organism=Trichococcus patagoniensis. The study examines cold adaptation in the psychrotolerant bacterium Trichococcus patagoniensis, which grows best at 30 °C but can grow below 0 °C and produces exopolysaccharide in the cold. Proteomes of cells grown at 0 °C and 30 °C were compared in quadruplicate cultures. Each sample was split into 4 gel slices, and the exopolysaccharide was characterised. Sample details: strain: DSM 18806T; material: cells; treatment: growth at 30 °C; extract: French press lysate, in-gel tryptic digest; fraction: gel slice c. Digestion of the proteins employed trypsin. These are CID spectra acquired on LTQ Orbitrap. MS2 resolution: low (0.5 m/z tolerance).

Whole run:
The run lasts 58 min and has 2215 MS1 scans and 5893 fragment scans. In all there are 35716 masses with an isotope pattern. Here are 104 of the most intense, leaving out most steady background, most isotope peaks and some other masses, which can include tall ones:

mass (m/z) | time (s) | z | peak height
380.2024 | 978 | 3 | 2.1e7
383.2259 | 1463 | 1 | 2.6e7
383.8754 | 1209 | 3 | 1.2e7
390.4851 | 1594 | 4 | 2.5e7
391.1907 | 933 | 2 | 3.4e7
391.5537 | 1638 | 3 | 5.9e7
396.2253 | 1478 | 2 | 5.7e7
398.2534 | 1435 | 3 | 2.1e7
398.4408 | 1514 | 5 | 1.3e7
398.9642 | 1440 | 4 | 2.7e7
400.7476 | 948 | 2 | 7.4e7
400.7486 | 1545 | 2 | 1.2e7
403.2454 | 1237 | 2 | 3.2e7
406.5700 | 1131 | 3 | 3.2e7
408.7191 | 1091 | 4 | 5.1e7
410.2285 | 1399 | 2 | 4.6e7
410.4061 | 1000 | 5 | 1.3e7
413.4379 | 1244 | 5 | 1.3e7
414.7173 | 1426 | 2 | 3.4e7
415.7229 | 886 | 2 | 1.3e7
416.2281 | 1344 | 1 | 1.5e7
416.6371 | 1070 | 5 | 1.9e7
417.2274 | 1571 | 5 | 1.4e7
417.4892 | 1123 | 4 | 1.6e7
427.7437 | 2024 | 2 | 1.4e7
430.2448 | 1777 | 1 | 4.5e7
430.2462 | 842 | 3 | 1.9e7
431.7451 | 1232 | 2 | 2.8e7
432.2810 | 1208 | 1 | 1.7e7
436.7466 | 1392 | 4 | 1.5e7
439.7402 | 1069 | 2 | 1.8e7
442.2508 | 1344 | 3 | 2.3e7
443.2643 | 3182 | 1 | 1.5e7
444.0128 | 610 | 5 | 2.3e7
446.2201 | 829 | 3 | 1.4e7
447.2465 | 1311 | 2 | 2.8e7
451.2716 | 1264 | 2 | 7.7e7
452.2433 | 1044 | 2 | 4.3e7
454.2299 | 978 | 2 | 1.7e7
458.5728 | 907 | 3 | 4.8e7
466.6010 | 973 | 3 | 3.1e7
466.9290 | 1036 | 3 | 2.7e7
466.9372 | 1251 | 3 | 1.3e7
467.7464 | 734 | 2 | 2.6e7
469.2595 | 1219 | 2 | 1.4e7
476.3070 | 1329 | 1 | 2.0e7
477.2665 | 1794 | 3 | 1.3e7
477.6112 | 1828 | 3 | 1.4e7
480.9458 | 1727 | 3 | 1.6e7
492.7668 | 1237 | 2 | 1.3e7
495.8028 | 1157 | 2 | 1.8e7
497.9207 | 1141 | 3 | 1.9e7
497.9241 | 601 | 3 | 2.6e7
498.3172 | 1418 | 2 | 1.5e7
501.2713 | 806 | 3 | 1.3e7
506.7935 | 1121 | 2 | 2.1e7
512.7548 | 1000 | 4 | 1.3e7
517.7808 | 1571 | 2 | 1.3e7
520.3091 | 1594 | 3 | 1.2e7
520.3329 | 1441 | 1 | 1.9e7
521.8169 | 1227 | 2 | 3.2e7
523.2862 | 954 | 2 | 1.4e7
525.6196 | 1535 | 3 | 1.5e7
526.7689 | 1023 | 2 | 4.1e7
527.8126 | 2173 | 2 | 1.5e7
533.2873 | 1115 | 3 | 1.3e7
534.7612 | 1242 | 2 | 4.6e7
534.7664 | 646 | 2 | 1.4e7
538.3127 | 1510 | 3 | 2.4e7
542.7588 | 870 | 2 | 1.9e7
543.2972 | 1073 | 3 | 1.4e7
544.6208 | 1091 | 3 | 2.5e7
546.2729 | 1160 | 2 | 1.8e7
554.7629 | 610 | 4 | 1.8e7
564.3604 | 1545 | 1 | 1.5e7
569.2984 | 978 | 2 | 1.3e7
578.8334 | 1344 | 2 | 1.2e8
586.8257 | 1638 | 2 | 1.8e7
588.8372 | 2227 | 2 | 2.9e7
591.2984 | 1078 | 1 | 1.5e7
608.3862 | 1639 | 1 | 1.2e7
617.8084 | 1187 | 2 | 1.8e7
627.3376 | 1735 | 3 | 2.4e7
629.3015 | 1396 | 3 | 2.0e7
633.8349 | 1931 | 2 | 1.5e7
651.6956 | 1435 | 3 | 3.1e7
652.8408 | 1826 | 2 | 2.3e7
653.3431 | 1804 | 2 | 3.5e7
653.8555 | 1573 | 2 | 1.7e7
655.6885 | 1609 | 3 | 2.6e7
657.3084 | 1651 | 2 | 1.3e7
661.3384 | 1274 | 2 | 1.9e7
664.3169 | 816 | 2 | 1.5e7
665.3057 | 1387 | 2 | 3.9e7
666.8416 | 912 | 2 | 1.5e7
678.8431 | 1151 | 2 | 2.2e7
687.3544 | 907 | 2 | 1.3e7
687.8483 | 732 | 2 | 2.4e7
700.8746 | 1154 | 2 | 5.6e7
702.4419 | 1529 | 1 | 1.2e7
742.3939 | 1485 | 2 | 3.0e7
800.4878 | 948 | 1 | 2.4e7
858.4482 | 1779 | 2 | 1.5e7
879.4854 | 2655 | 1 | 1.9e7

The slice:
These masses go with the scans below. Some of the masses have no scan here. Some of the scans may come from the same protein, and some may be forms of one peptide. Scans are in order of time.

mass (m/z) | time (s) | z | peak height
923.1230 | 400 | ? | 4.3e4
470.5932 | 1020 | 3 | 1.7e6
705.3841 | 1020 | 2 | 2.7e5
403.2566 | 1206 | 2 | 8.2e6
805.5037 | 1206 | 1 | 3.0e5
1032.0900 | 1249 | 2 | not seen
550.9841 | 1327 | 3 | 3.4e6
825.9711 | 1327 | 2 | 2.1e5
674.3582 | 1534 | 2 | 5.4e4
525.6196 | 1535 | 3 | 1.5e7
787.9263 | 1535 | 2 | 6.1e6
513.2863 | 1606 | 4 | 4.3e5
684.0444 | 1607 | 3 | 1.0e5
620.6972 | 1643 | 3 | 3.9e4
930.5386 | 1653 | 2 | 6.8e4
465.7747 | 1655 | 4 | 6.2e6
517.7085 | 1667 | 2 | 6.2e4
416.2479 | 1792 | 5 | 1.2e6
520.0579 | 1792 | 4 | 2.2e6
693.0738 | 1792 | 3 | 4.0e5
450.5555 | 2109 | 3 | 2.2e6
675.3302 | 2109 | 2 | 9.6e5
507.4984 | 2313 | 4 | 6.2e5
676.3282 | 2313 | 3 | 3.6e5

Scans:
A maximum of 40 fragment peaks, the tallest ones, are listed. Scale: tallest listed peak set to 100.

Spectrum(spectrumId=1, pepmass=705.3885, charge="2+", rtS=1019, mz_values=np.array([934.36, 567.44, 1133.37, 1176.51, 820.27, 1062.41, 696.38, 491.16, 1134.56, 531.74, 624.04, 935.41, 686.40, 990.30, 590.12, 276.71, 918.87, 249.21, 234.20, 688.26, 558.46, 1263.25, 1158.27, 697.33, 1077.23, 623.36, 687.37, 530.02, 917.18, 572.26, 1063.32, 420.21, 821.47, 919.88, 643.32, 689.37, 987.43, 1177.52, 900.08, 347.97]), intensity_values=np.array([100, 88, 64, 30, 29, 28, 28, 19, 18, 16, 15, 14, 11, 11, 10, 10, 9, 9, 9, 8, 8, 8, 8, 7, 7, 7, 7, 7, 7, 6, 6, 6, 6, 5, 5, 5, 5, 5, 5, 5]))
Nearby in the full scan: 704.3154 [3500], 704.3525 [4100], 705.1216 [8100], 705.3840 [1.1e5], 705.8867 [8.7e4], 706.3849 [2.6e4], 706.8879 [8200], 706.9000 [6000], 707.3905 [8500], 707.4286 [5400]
Interpreted peaks: [(934.36, "y9"), (567.44, "y11^2"), (1133.37, "y11"), (1176.51, "b11"), (820.27, "y8"), (1062.41, "y10"), (696.38, "precursor-H2O^2"), (491.16, "y5"), (1134.56, "y11 M+1"), (531.74, "y10^2"), (624.04, "y12^2"), (935.41, "y9 M+1"), (686.40, "b6-NH3"), (990.30, "b9"), (590.12, "b5"), (276.71, "b2"), (249.21, "a2"), (234.20, "y2"), (1263.25, "b12"), (1158.27, "b11-H2O"), (1077.23, "b10"), (917.18, "y9-NH3"), (572.26, "b5-H2O"), (1063.32, "y10 M+1"), (420.21, "y4"), (821.47, "y8 M+1"), (1177.52, "b11 M+1"), (347.97, "b3")]
Peptide call: YIAKNLSEASVSK, almost certain, 99%
Source protein: Small ribosomal subunit protein uS3 (rpsC, A0A2T5IP89)

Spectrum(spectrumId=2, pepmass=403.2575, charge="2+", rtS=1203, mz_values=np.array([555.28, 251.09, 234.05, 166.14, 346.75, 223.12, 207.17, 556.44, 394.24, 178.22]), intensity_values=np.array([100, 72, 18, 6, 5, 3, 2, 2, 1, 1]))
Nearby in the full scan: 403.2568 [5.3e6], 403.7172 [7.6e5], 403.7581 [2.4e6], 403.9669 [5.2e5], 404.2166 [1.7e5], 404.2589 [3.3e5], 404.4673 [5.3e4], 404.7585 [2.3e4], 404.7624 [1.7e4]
Interpreted peaks: [(555.28, "y5"), (251.09, "b2"), (234.05, "b2-NH3"), (346.75, "y6^2"), (223.12, "a2"), (556.44, "y5 M+1")]
Peptide call: IHPLGLR, highly likely, 90%
Source protein: Small ribosomal subunit protein uS3 (rpsC, A0A2T5IP89)

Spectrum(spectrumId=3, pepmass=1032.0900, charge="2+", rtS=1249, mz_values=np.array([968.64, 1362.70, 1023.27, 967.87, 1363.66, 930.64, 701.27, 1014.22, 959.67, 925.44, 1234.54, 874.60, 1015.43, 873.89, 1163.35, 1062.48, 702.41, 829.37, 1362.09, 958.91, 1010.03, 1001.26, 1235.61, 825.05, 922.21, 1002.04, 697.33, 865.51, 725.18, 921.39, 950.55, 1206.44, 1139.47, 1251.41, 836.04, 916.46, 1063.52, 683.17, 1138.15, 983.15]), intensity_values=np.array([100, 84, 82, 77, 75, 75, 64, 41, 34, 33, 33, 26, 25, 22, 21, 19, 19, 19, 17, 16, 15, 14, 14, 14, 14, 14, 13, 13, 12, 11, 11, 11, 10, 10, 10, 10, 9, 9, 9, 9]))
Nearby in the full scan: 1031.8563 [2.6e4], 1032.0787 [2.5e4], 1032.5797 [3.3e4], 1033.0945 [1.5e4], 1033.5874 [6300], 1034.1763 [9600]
Interpreted peaks: [(1362.70, "b13"), (1023.27, "precursor-H2O^2"), (1363.66, "b13 M+1"), (930.64, "b18^2"), (701.27, "y7"), (925.44, "b9"), (1234.54, "b12"), (873.89, "b17^2"), (1062.48, "b10"), (702.41, "y7 M+1"), (829.37, "y8"), (958.91, "b19^2"), (1235.61, "b12 M+1"), (697.33, "a7"), (725.18, "b7"), (1063.52, "b10 M+1")]
Peptide call: AANRVNVSIHTAKPGMVIGK, almost certain, 99%
Source protein: Small ribosomal subunit protein uS3 (rpsC, A0A2T5IP89)

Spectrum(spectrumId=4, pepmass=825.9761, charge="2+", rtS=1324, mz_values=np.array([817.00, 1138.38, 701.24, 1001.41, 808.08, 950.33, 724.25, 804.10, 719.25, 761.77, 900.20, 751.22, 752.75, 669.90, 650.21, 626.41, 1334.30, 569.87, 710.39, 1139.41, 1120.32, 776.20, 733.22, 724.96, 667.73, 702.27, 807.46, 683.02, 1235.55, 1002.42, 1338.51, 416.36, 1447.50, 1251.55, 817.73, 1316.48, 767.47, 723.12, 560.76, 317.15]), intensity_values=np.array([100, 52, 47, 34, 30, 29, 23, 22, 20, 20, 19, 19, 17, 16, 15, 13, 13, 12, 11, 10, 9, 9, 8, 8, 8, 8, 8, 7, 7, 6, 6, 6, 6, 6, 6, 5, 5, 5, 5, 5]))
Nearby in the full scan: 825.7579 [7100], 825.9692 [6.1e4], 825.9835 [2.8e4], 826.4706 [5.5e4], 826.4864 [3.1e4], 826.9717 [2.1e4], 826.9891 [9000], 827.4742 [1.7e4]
Compared with scan 3, the neutral mass is about 412.23 Da lighter. Shared peaks include scan 3's y7. Moved by the same mass, divided by the ion's charge: that scan's b10 to 650.21 (b6 here), b13 to 950.33 (b9 here), b17^2 to 667.73 (b13^2 here), b18^2 to 724.25 (b14^2 here), b19^2 to 752.75 (b15^2 here).
Interpreted peaks: [(817.00, "precursor-H2O^2"), (1138.38, "y11"), (701.24, "y7"), (1001.41, "y10"), (950.33, "b9"), (724.25, "b14^2"), (719.25, "y14^2"), (751.22, "b7"), (752.75, "b15^2"), (669.90, "y13^2"), (650.21, "b6"), (626.41, "y12^2"), (569.87, "y11^2"), (710.39, "y14-H2O^2"), (1139.41, "y11 M+1"), (776.20, "y15^2"), (733.22, "b7-H2O"), (667.73, "b13^2"), (702.27, "y7 M+1"), (1235.55, "b12"), (1002.42, "y10 M+1"), (1338.51, "y13"), (1447.50, "b14"), (1251.55, "y12"), (817.73, "precursor-NH3^2"), (1316.48, "b13-H2O"), (767.47, "y15-H2O^2"), (723.12, "a7"), (560.76, "y11-H2O^2"), (317.15, "y3")]
Peptide call: VNVSIHTAKPGMVIGK, almost certain, 99%
Source protein: Small ribosomal subunit protein uS3 (rpsC, A0A2T5IP89)

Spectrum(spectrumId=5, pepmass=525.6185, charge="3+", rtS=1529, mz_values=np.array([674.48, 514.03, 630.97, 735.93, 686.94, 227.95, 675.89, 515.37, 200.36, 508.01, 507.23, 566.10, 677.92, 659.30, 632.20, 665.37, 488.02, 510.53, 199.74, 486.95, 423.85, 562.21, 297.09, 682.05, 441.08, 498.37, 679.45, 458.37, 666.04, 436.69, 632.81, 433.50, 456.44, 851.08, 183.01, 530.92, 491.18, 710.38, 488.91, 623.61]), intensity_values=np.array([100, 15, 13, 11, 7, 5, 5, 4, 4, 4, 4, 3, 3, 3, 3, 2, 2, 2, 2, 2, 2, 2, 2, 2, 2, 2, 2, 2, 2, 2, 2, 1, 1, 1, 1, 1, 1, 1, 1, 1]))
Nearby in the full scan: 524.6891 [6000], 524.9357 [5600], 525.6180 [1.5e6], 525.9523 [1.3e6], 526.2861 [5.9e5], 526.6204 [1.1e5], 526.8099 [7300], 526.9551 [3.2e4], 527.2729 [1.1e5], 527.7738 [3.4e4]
Interpreted peaks: [(674.48, "y12^2"), (630.97, "y11^2"), (227.95, "b2"), (659.30, "y5"), (665.37, "y12-H2O^2")]
Peptide call: NLSEASVSKIEIER, highly likely, 90%
Source protein: Small ribosomal subunit protein uS3 (rpsC, A0A2T5IP89)

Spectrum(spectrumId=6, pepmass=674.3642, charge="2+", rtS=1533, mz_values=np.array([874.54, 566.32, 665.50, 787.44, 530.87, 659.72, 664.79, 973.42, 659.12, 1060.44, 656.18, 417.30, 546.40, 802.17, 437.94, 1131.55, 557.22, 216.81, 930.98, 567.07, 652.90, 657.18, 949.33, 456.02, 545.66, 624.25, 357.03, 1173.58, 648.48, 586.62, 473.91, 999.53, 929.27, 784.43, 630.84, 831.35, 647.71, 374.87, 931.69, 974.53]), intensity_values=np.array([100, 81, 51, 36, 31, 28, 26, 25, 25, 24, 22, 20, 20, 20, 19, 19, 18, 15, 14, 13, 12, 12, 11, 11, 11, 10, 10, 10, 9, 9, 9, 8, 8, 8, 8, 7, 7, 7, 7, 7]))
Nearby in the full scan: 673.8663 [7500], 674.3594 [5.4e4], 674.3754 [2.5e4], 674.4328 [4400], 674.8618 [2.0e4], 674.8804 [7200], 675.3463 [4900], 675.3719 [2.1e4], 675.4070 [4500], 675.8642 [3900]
Interpreted peaks: [(874.54, "y7"), (566.32, "y10^2"), (665.50, "precursor-H2O^2"), (787.44, "y6"), (530.87, "y9^2"), (973.42, "y8"), (659.12, "y5"), (1060.44, "y9"), (417.30, "y3"), (546.40, "y4"), (802.17, "b8"), (437.94, "y7^2"), (1131.55, "y10"), (557.22, "y10-H2O^2"), (216.81, "b2"), (456.02, "b5-H2O"), (357.03, "b4-H2O"), (1173.58, "b11"), (473.91, "b5"), (784.43, "b8-H2O"), (630.84, "y11^2"), (374.87, "b4"), (974.53, "y8 M+1")]
Peptide call: SEASVSKIEIER, almost certain, 99%
Source protein: Small ribosomal subunit protein uS3 (rpsC, A0A2T5IP89)

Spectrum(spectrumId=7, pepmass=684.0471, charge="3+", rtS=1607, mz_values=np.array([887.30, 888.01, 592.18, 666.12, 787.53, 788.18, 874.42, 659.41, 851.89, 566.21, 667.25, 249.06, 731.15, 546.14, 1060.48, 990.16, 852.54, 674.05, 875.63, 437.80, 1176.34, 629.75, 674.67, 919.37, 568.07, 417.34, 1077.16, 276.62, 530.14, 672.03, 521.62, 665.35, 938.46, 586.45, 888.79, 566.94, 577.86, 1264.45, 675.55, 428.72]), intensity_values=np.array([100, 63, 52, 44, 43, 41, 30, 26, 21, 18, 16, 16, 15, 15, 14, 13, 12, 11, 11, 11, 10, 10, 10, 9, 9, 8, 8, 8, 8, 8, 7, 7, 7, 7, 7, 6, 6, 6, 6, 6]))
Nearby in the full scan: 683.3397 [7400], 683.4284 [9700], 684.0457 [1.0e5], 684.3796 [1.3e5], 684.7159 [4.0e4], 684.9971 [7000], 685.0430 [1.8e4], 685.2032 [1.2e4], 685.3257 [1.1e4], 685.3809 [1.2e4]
Against scan 1, this peptide measures about 640.36 Da heavier. Shared peaks include scan 1's b11. Moved by the same mass, divided by the ion's charge: that scan's y2 to 874.42 (y7 here), y4 to 1060.48 (y9 here), y10^2 to 851.89 (y15^2 here), y11^2 to 887.30 (y16^2 here).
Interpreted peaks: [(887.30, "y16^2"), (592.18, "y16^3"), (787.53, "y6"), (788.18, "y14^2"), (874.42, "y7"), (659.41, "y5"), (851.89, "y15^2"), (566.21, "y10^2"), (249.06, "a2"), (731.15, "y13^2"), (546.14, "y4"), (1060.48, "y9"), (674.05, "y12^2"), (437.80, "y7^2"), (1176.34, "b11"), (629.75, "y17^3"), (919.37, "b8"), (417.34, "y3"), (530.14, "b10-H2O^2"), (521.62, "y9-H2O^2"), (665.35, "y12-H2O^2"), (938.46, "b17^2")]
Peptide call: YIAKNLSEASVSKIEIER, almost certain, 99%
Source protein: Small ribosomal subunit protein uS3 (rpsC, A0A2T5IP89)

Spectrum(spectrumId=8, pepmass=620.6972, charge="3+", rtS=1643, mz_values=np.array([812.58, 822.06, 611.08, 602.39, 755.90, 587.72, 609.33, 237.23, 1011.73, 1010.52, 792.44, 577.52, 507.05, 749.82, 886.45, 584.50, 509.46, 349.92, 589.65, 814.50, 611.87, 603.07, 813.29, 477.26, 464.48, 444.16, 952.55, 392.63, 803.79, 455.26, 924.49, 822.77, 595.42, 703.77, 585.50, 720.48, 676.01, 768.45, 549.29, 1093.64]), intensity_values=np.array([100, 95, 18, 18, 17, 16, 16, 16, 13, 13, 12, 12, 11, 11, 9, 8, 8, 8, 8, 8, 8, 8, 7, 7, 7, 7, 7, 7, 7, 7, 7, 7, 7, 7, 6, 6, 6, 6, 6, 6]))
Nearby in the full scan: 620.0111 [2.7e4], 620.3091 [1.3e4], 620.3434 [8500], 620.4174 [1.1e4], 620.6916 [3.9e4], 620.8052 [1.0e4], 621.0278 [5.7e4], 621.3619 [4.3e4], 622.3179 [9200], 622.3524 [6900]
Interpreted peaks: [(812.58, "y14^2"), (822.06, "b14^2"), (755.90, "y13^2 or b13-H2O^2"), (587.72, "y15^3"), (237.23, "b2"), (577.52, "b5"), (349.92, "b9^3"), (814.50, "y7"), (464.48, "b4")]
Peptide call: VHINIVEIKRPDLDAK, highly likely, 90%
Source protein: Small ribosomal subunit protein uS3 (rpsC, A0A2T5IP89)

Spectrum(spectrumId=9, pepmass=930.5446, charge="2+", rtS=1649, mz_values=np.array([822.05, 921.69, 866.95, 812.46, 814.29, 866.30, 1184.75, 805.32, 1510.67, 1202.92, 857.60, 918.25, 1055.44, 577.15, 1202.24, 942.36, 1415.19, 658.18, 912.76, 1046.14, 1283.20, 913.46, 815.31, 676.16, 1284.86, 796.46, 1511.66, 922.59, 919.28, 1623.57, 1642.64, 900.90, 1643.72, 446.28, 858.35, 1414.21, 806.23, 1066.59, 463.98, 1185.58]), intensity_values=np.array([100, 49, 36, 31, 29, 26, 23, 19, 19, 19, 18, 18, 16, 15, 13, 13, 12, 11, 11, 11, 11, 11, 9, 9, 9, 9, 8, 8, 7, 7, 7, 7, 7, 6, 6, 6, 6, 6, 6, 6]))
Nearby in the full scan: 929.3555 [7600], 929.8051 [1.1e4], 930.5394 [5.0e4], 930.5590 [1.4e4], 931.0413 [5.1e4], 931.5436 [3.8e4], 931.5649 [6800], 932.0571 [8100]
The same neutral mass as scan 8, in a different charge state and at about the same time. The peaks in common include that scan's b5, b14^2, y7 and y14^2.
Interpreted peaks: [(822.05, "b14^2"), (921.69, "precursor-H2O^2"), (812.46, "y14^2"), (814.29, "y7"), (805.32, "b7"), (1510.67, "y13"), (857.60, "b15^2"), (918.25, "b8"), (1055.44, "y9"), (577.15, "b5"), (942.36, "y8"), (658.18, "y6"), (815.31, "y7 M+1"), (676.16, "b6"), (1511.66, "y13 M+1"), (919.28, "b8 M+1"), (1642.64, "b14"), (1643.72, "b14 M+1"), (806.23, "b7 M+1"), (463.98, "b4")]
Peptide call: VHINIVEIKRPDLDAK, almost certain, 99%
Source protein: Small ribosomal subunit protein uS3 (rpsC, A0A2T5IP89)

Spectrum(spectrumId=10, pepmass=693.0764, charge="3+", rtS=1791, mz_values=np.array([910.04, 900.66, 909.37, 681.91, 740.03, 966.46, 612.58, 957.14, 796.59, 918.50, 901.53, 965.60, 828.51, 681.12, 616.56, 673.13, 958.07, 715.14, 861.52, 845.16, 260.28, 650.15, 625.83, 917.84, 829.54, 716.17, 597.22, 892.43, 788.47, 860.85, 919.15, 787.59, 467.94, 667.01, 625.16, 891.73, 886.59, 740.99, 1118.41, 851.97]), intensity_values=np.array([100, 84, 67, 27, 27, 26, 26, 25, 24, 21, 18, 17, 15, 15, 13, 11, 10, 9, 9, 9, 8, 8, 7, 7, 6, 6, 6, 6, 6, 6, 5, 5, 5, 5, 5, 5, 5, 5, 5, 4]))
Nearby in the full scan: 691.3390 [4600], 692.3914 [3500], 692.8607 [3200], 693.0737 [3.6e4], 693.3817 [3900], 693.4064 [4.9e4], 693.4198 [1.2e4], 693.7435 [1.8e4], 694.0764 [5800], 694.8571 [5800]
Interpreted peaks: [(900.66, "b16-H2O^2"), (909.37, "b16^2"), (681.91, "b12^2"), (740.03, "y13^2"), (612.58, "y16^3"), (957.14, "b17-H2O^2"), (796.59, "y14^2"), (918.50, "y16^2"), (965.60, "y8"), (828.51, "y7"), (616.56, "b11-H2O^2"), (673.13, "b12-H2O^2"), (861.52, "y15^2"), (845.16, "b15^2"), (260.28, "y2"), (650.15, "y17^3"), (829.54, "y7 M+1"), (597.22, "y10^2"), (851.97, "y15-H2O^2")]
Peptide call: ELNELTGKKVHINIVEIK, almost certain, 99%
Source protein: Small ribosomal subunit protein uS3 (rpsC, A0A2T5IP89)

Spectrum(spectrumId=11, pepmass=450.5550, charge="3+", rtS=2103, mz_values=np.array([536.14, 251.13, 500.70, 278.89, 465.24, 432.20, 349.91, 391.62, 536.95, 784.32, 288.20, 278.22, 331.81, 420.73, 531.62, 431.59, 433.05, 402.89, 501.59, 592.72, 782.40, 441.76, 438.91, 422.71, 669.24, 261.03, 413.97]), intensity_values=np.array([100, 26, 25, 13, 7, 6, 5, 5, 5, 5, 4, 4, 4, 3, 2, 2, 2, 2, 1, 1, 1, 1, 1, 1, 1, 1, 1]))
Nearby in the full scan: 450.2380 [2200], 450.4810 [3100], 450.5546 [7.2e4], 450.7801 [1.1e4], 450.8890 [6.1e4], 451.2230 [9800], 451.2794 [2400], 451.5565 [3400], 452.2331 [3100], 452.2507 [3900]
Interpreted peaks: [(536.14, "y9^2"), (251.13, "a2"), (500.70, "y8^2"), (278.89, "b2"), (349.91, "b3"), (391.62, "y6^2"), (288.20, "y2")]
Peptide call: DYAAFLHEDLR, almost certain, 99%
Source protein: Small ribosomal subunit protein uS3 (rpsC, A0A2T5IP89)

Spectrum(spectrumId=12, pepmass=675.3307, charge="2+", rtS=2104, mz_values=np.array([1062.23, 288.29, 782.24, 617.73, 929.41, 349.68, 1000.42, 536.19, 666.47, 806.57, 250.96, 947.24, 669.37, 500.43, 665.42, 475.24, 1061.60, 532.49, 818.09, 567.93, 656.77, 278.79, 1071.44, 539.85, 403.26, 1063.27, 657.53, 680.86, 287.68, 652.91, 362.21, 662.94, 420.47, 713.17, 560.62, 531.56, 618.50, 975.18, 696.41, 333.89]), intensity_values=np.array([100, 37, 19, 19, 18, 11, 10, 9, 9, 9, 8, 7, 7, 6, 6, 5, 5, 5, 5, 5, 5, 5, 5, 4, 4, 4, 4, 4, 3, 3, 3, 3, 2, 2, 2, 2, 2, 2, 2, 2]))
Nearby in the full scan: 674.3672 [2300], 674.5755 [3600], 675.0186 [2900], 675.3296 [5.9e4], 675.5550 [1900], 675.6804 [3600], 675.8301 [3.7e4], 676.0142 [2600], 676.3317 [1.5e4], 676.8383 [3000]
Same neutral mass as scan 11, in a different charge state and at about the same time. The peaks in common include that scan's b2, b3, y2 and y9^2.
Interpreted peaks: [(1062.23, "b9"), (288.29, "y2"), (782.24, "y6"), (617.73, "y10^2"), (929.41, "y7"), (349.68, "b3"), (1000.42, "y8"), (536.19, "y9^2"), (666.47, "precursor-H2O^2"), (250.96, "a2"), (947.24, "b8"), (669.37, "y5"), (818.09, "b7"), (567.93, "b5"), (278.79, "b2"), (1071.44, "y9"), (1063.27, "b9 M+1")]
Peptide call: DYAAFLHEDLR, almost certain, 99%
Source protein: Small ribosomal subunit protein uS3 (rpsC, A0A2T5IP89)

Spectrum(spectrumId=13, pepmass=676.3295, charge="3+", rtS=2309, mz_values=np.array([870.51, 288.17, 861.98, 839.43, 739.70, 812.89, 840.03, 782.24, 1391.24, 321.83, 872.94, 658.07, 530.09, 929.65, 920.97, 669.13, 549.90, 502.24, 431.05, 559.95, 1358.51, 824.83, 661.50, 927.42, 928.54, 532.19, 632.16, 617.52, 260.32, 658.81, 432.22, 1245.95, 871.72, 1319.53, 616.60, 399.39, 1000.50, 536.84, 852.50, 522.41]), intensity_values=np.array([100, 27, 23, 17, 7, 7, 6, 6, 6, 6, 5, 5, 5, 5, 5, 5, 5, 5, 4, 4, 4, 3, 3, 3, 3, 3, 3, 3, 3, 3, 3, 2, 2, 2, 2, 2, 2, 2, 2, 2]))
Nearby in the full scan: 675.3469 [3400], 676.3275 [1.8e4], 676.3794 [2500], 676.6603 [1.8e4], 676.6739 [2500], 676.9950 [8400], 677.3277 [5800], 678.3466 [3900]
Relative to scan 12, the neutral mass is about 677.32 Da heavier. Recurring here: scan 12's y2, y5, y6 and y8.
Interpreted peaks: [(870.51, "b14^2"), (288.17, "y2"), (839.43, "y14^2"), (812.89, "b13^2"), (782.24, "y6"), (920.97, "y15^2"), (669.13, "y5"), (559.95, "y14^3"), (1358.51, "b11"), (1000.50, "y8")]
Peptide call: WYAEKDYAAFLHEDLR, almost certain, 99%
Source protein: Small ribosomal subunit protein uS3 (rpsC, A0A2T5IP89)

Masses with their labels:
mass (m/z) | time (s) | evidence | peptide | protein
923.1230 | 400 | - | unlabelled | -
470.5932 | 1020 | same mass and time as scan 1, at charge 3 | YIAKNLSEASVSK | rpsC
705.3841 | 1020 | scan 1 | YIAKNLSEASVSK | rpsC
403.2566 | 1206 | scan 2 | IHPLGLR | rpsC
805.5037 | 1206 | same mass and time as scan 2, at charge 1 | IHPLGLR | rpsC
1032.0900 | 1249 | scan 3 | AANRVNVSIHTAKPGMVIGK | rpsC
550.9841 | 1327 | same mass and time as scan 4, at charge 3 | VNVSIHTAKPGMVIGK | rpsC
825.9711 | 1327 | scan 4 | VNVSIHTAKPGMVIGK | rpsC
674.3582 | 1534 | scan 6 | SEASVSKIEIER | rpsC
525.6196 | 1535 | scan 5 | NLSEASVSKIEIER | rpsC
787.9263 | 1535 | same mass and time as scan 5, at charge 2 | NLSEASVSKIEIER | rpsC
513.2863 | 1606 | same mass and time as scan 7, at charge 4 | YIAKNLSEASVSKIEIER | rpsC
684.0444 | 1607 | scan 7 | YIAKNLSEASVSKIEIER | rpsC
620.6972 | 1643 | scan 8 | VHINIVEIKRPDLDAK | rpsC
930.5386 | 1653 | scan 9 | VHINIVEIKRPDLDAK | rpsC
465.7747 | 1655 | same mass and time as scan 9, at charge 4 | VHINIVEIKRPDLDAK | rpsC
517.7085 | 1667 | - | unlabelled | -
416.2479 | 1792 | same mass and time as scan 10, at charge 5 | ELNELTGKKVHINIVEIK | rpsC
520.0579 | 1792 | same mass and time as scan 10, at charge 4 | ELNELTGKKVHINIVEIK | rpsC
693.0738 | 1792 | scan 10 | ELNELTGKKVHINIVEIK | rpsC
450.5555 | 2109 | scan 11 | DYAAFLHEDLR | rpsC
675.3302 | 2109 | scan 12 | DYAAFLHEDLR | rpsC
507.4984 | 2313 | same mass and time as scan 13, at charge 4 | WYAEKDYAAFLHEDLR | rpsC
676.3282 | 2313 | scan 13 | WYAEKDYAAFLHEDLR | rpsC

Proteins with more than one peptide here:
- Scans 1, 2, 3, 4, 5, 6, 7, 8, 9, 10, 11, 12 and 13: 11 peptides of Small ribosomal subunit protein uS3 (rpsC, A0A2T5IP89). These scans cover residues 5-11, 22-37, 41-78 and 89-113 of its 218 residues.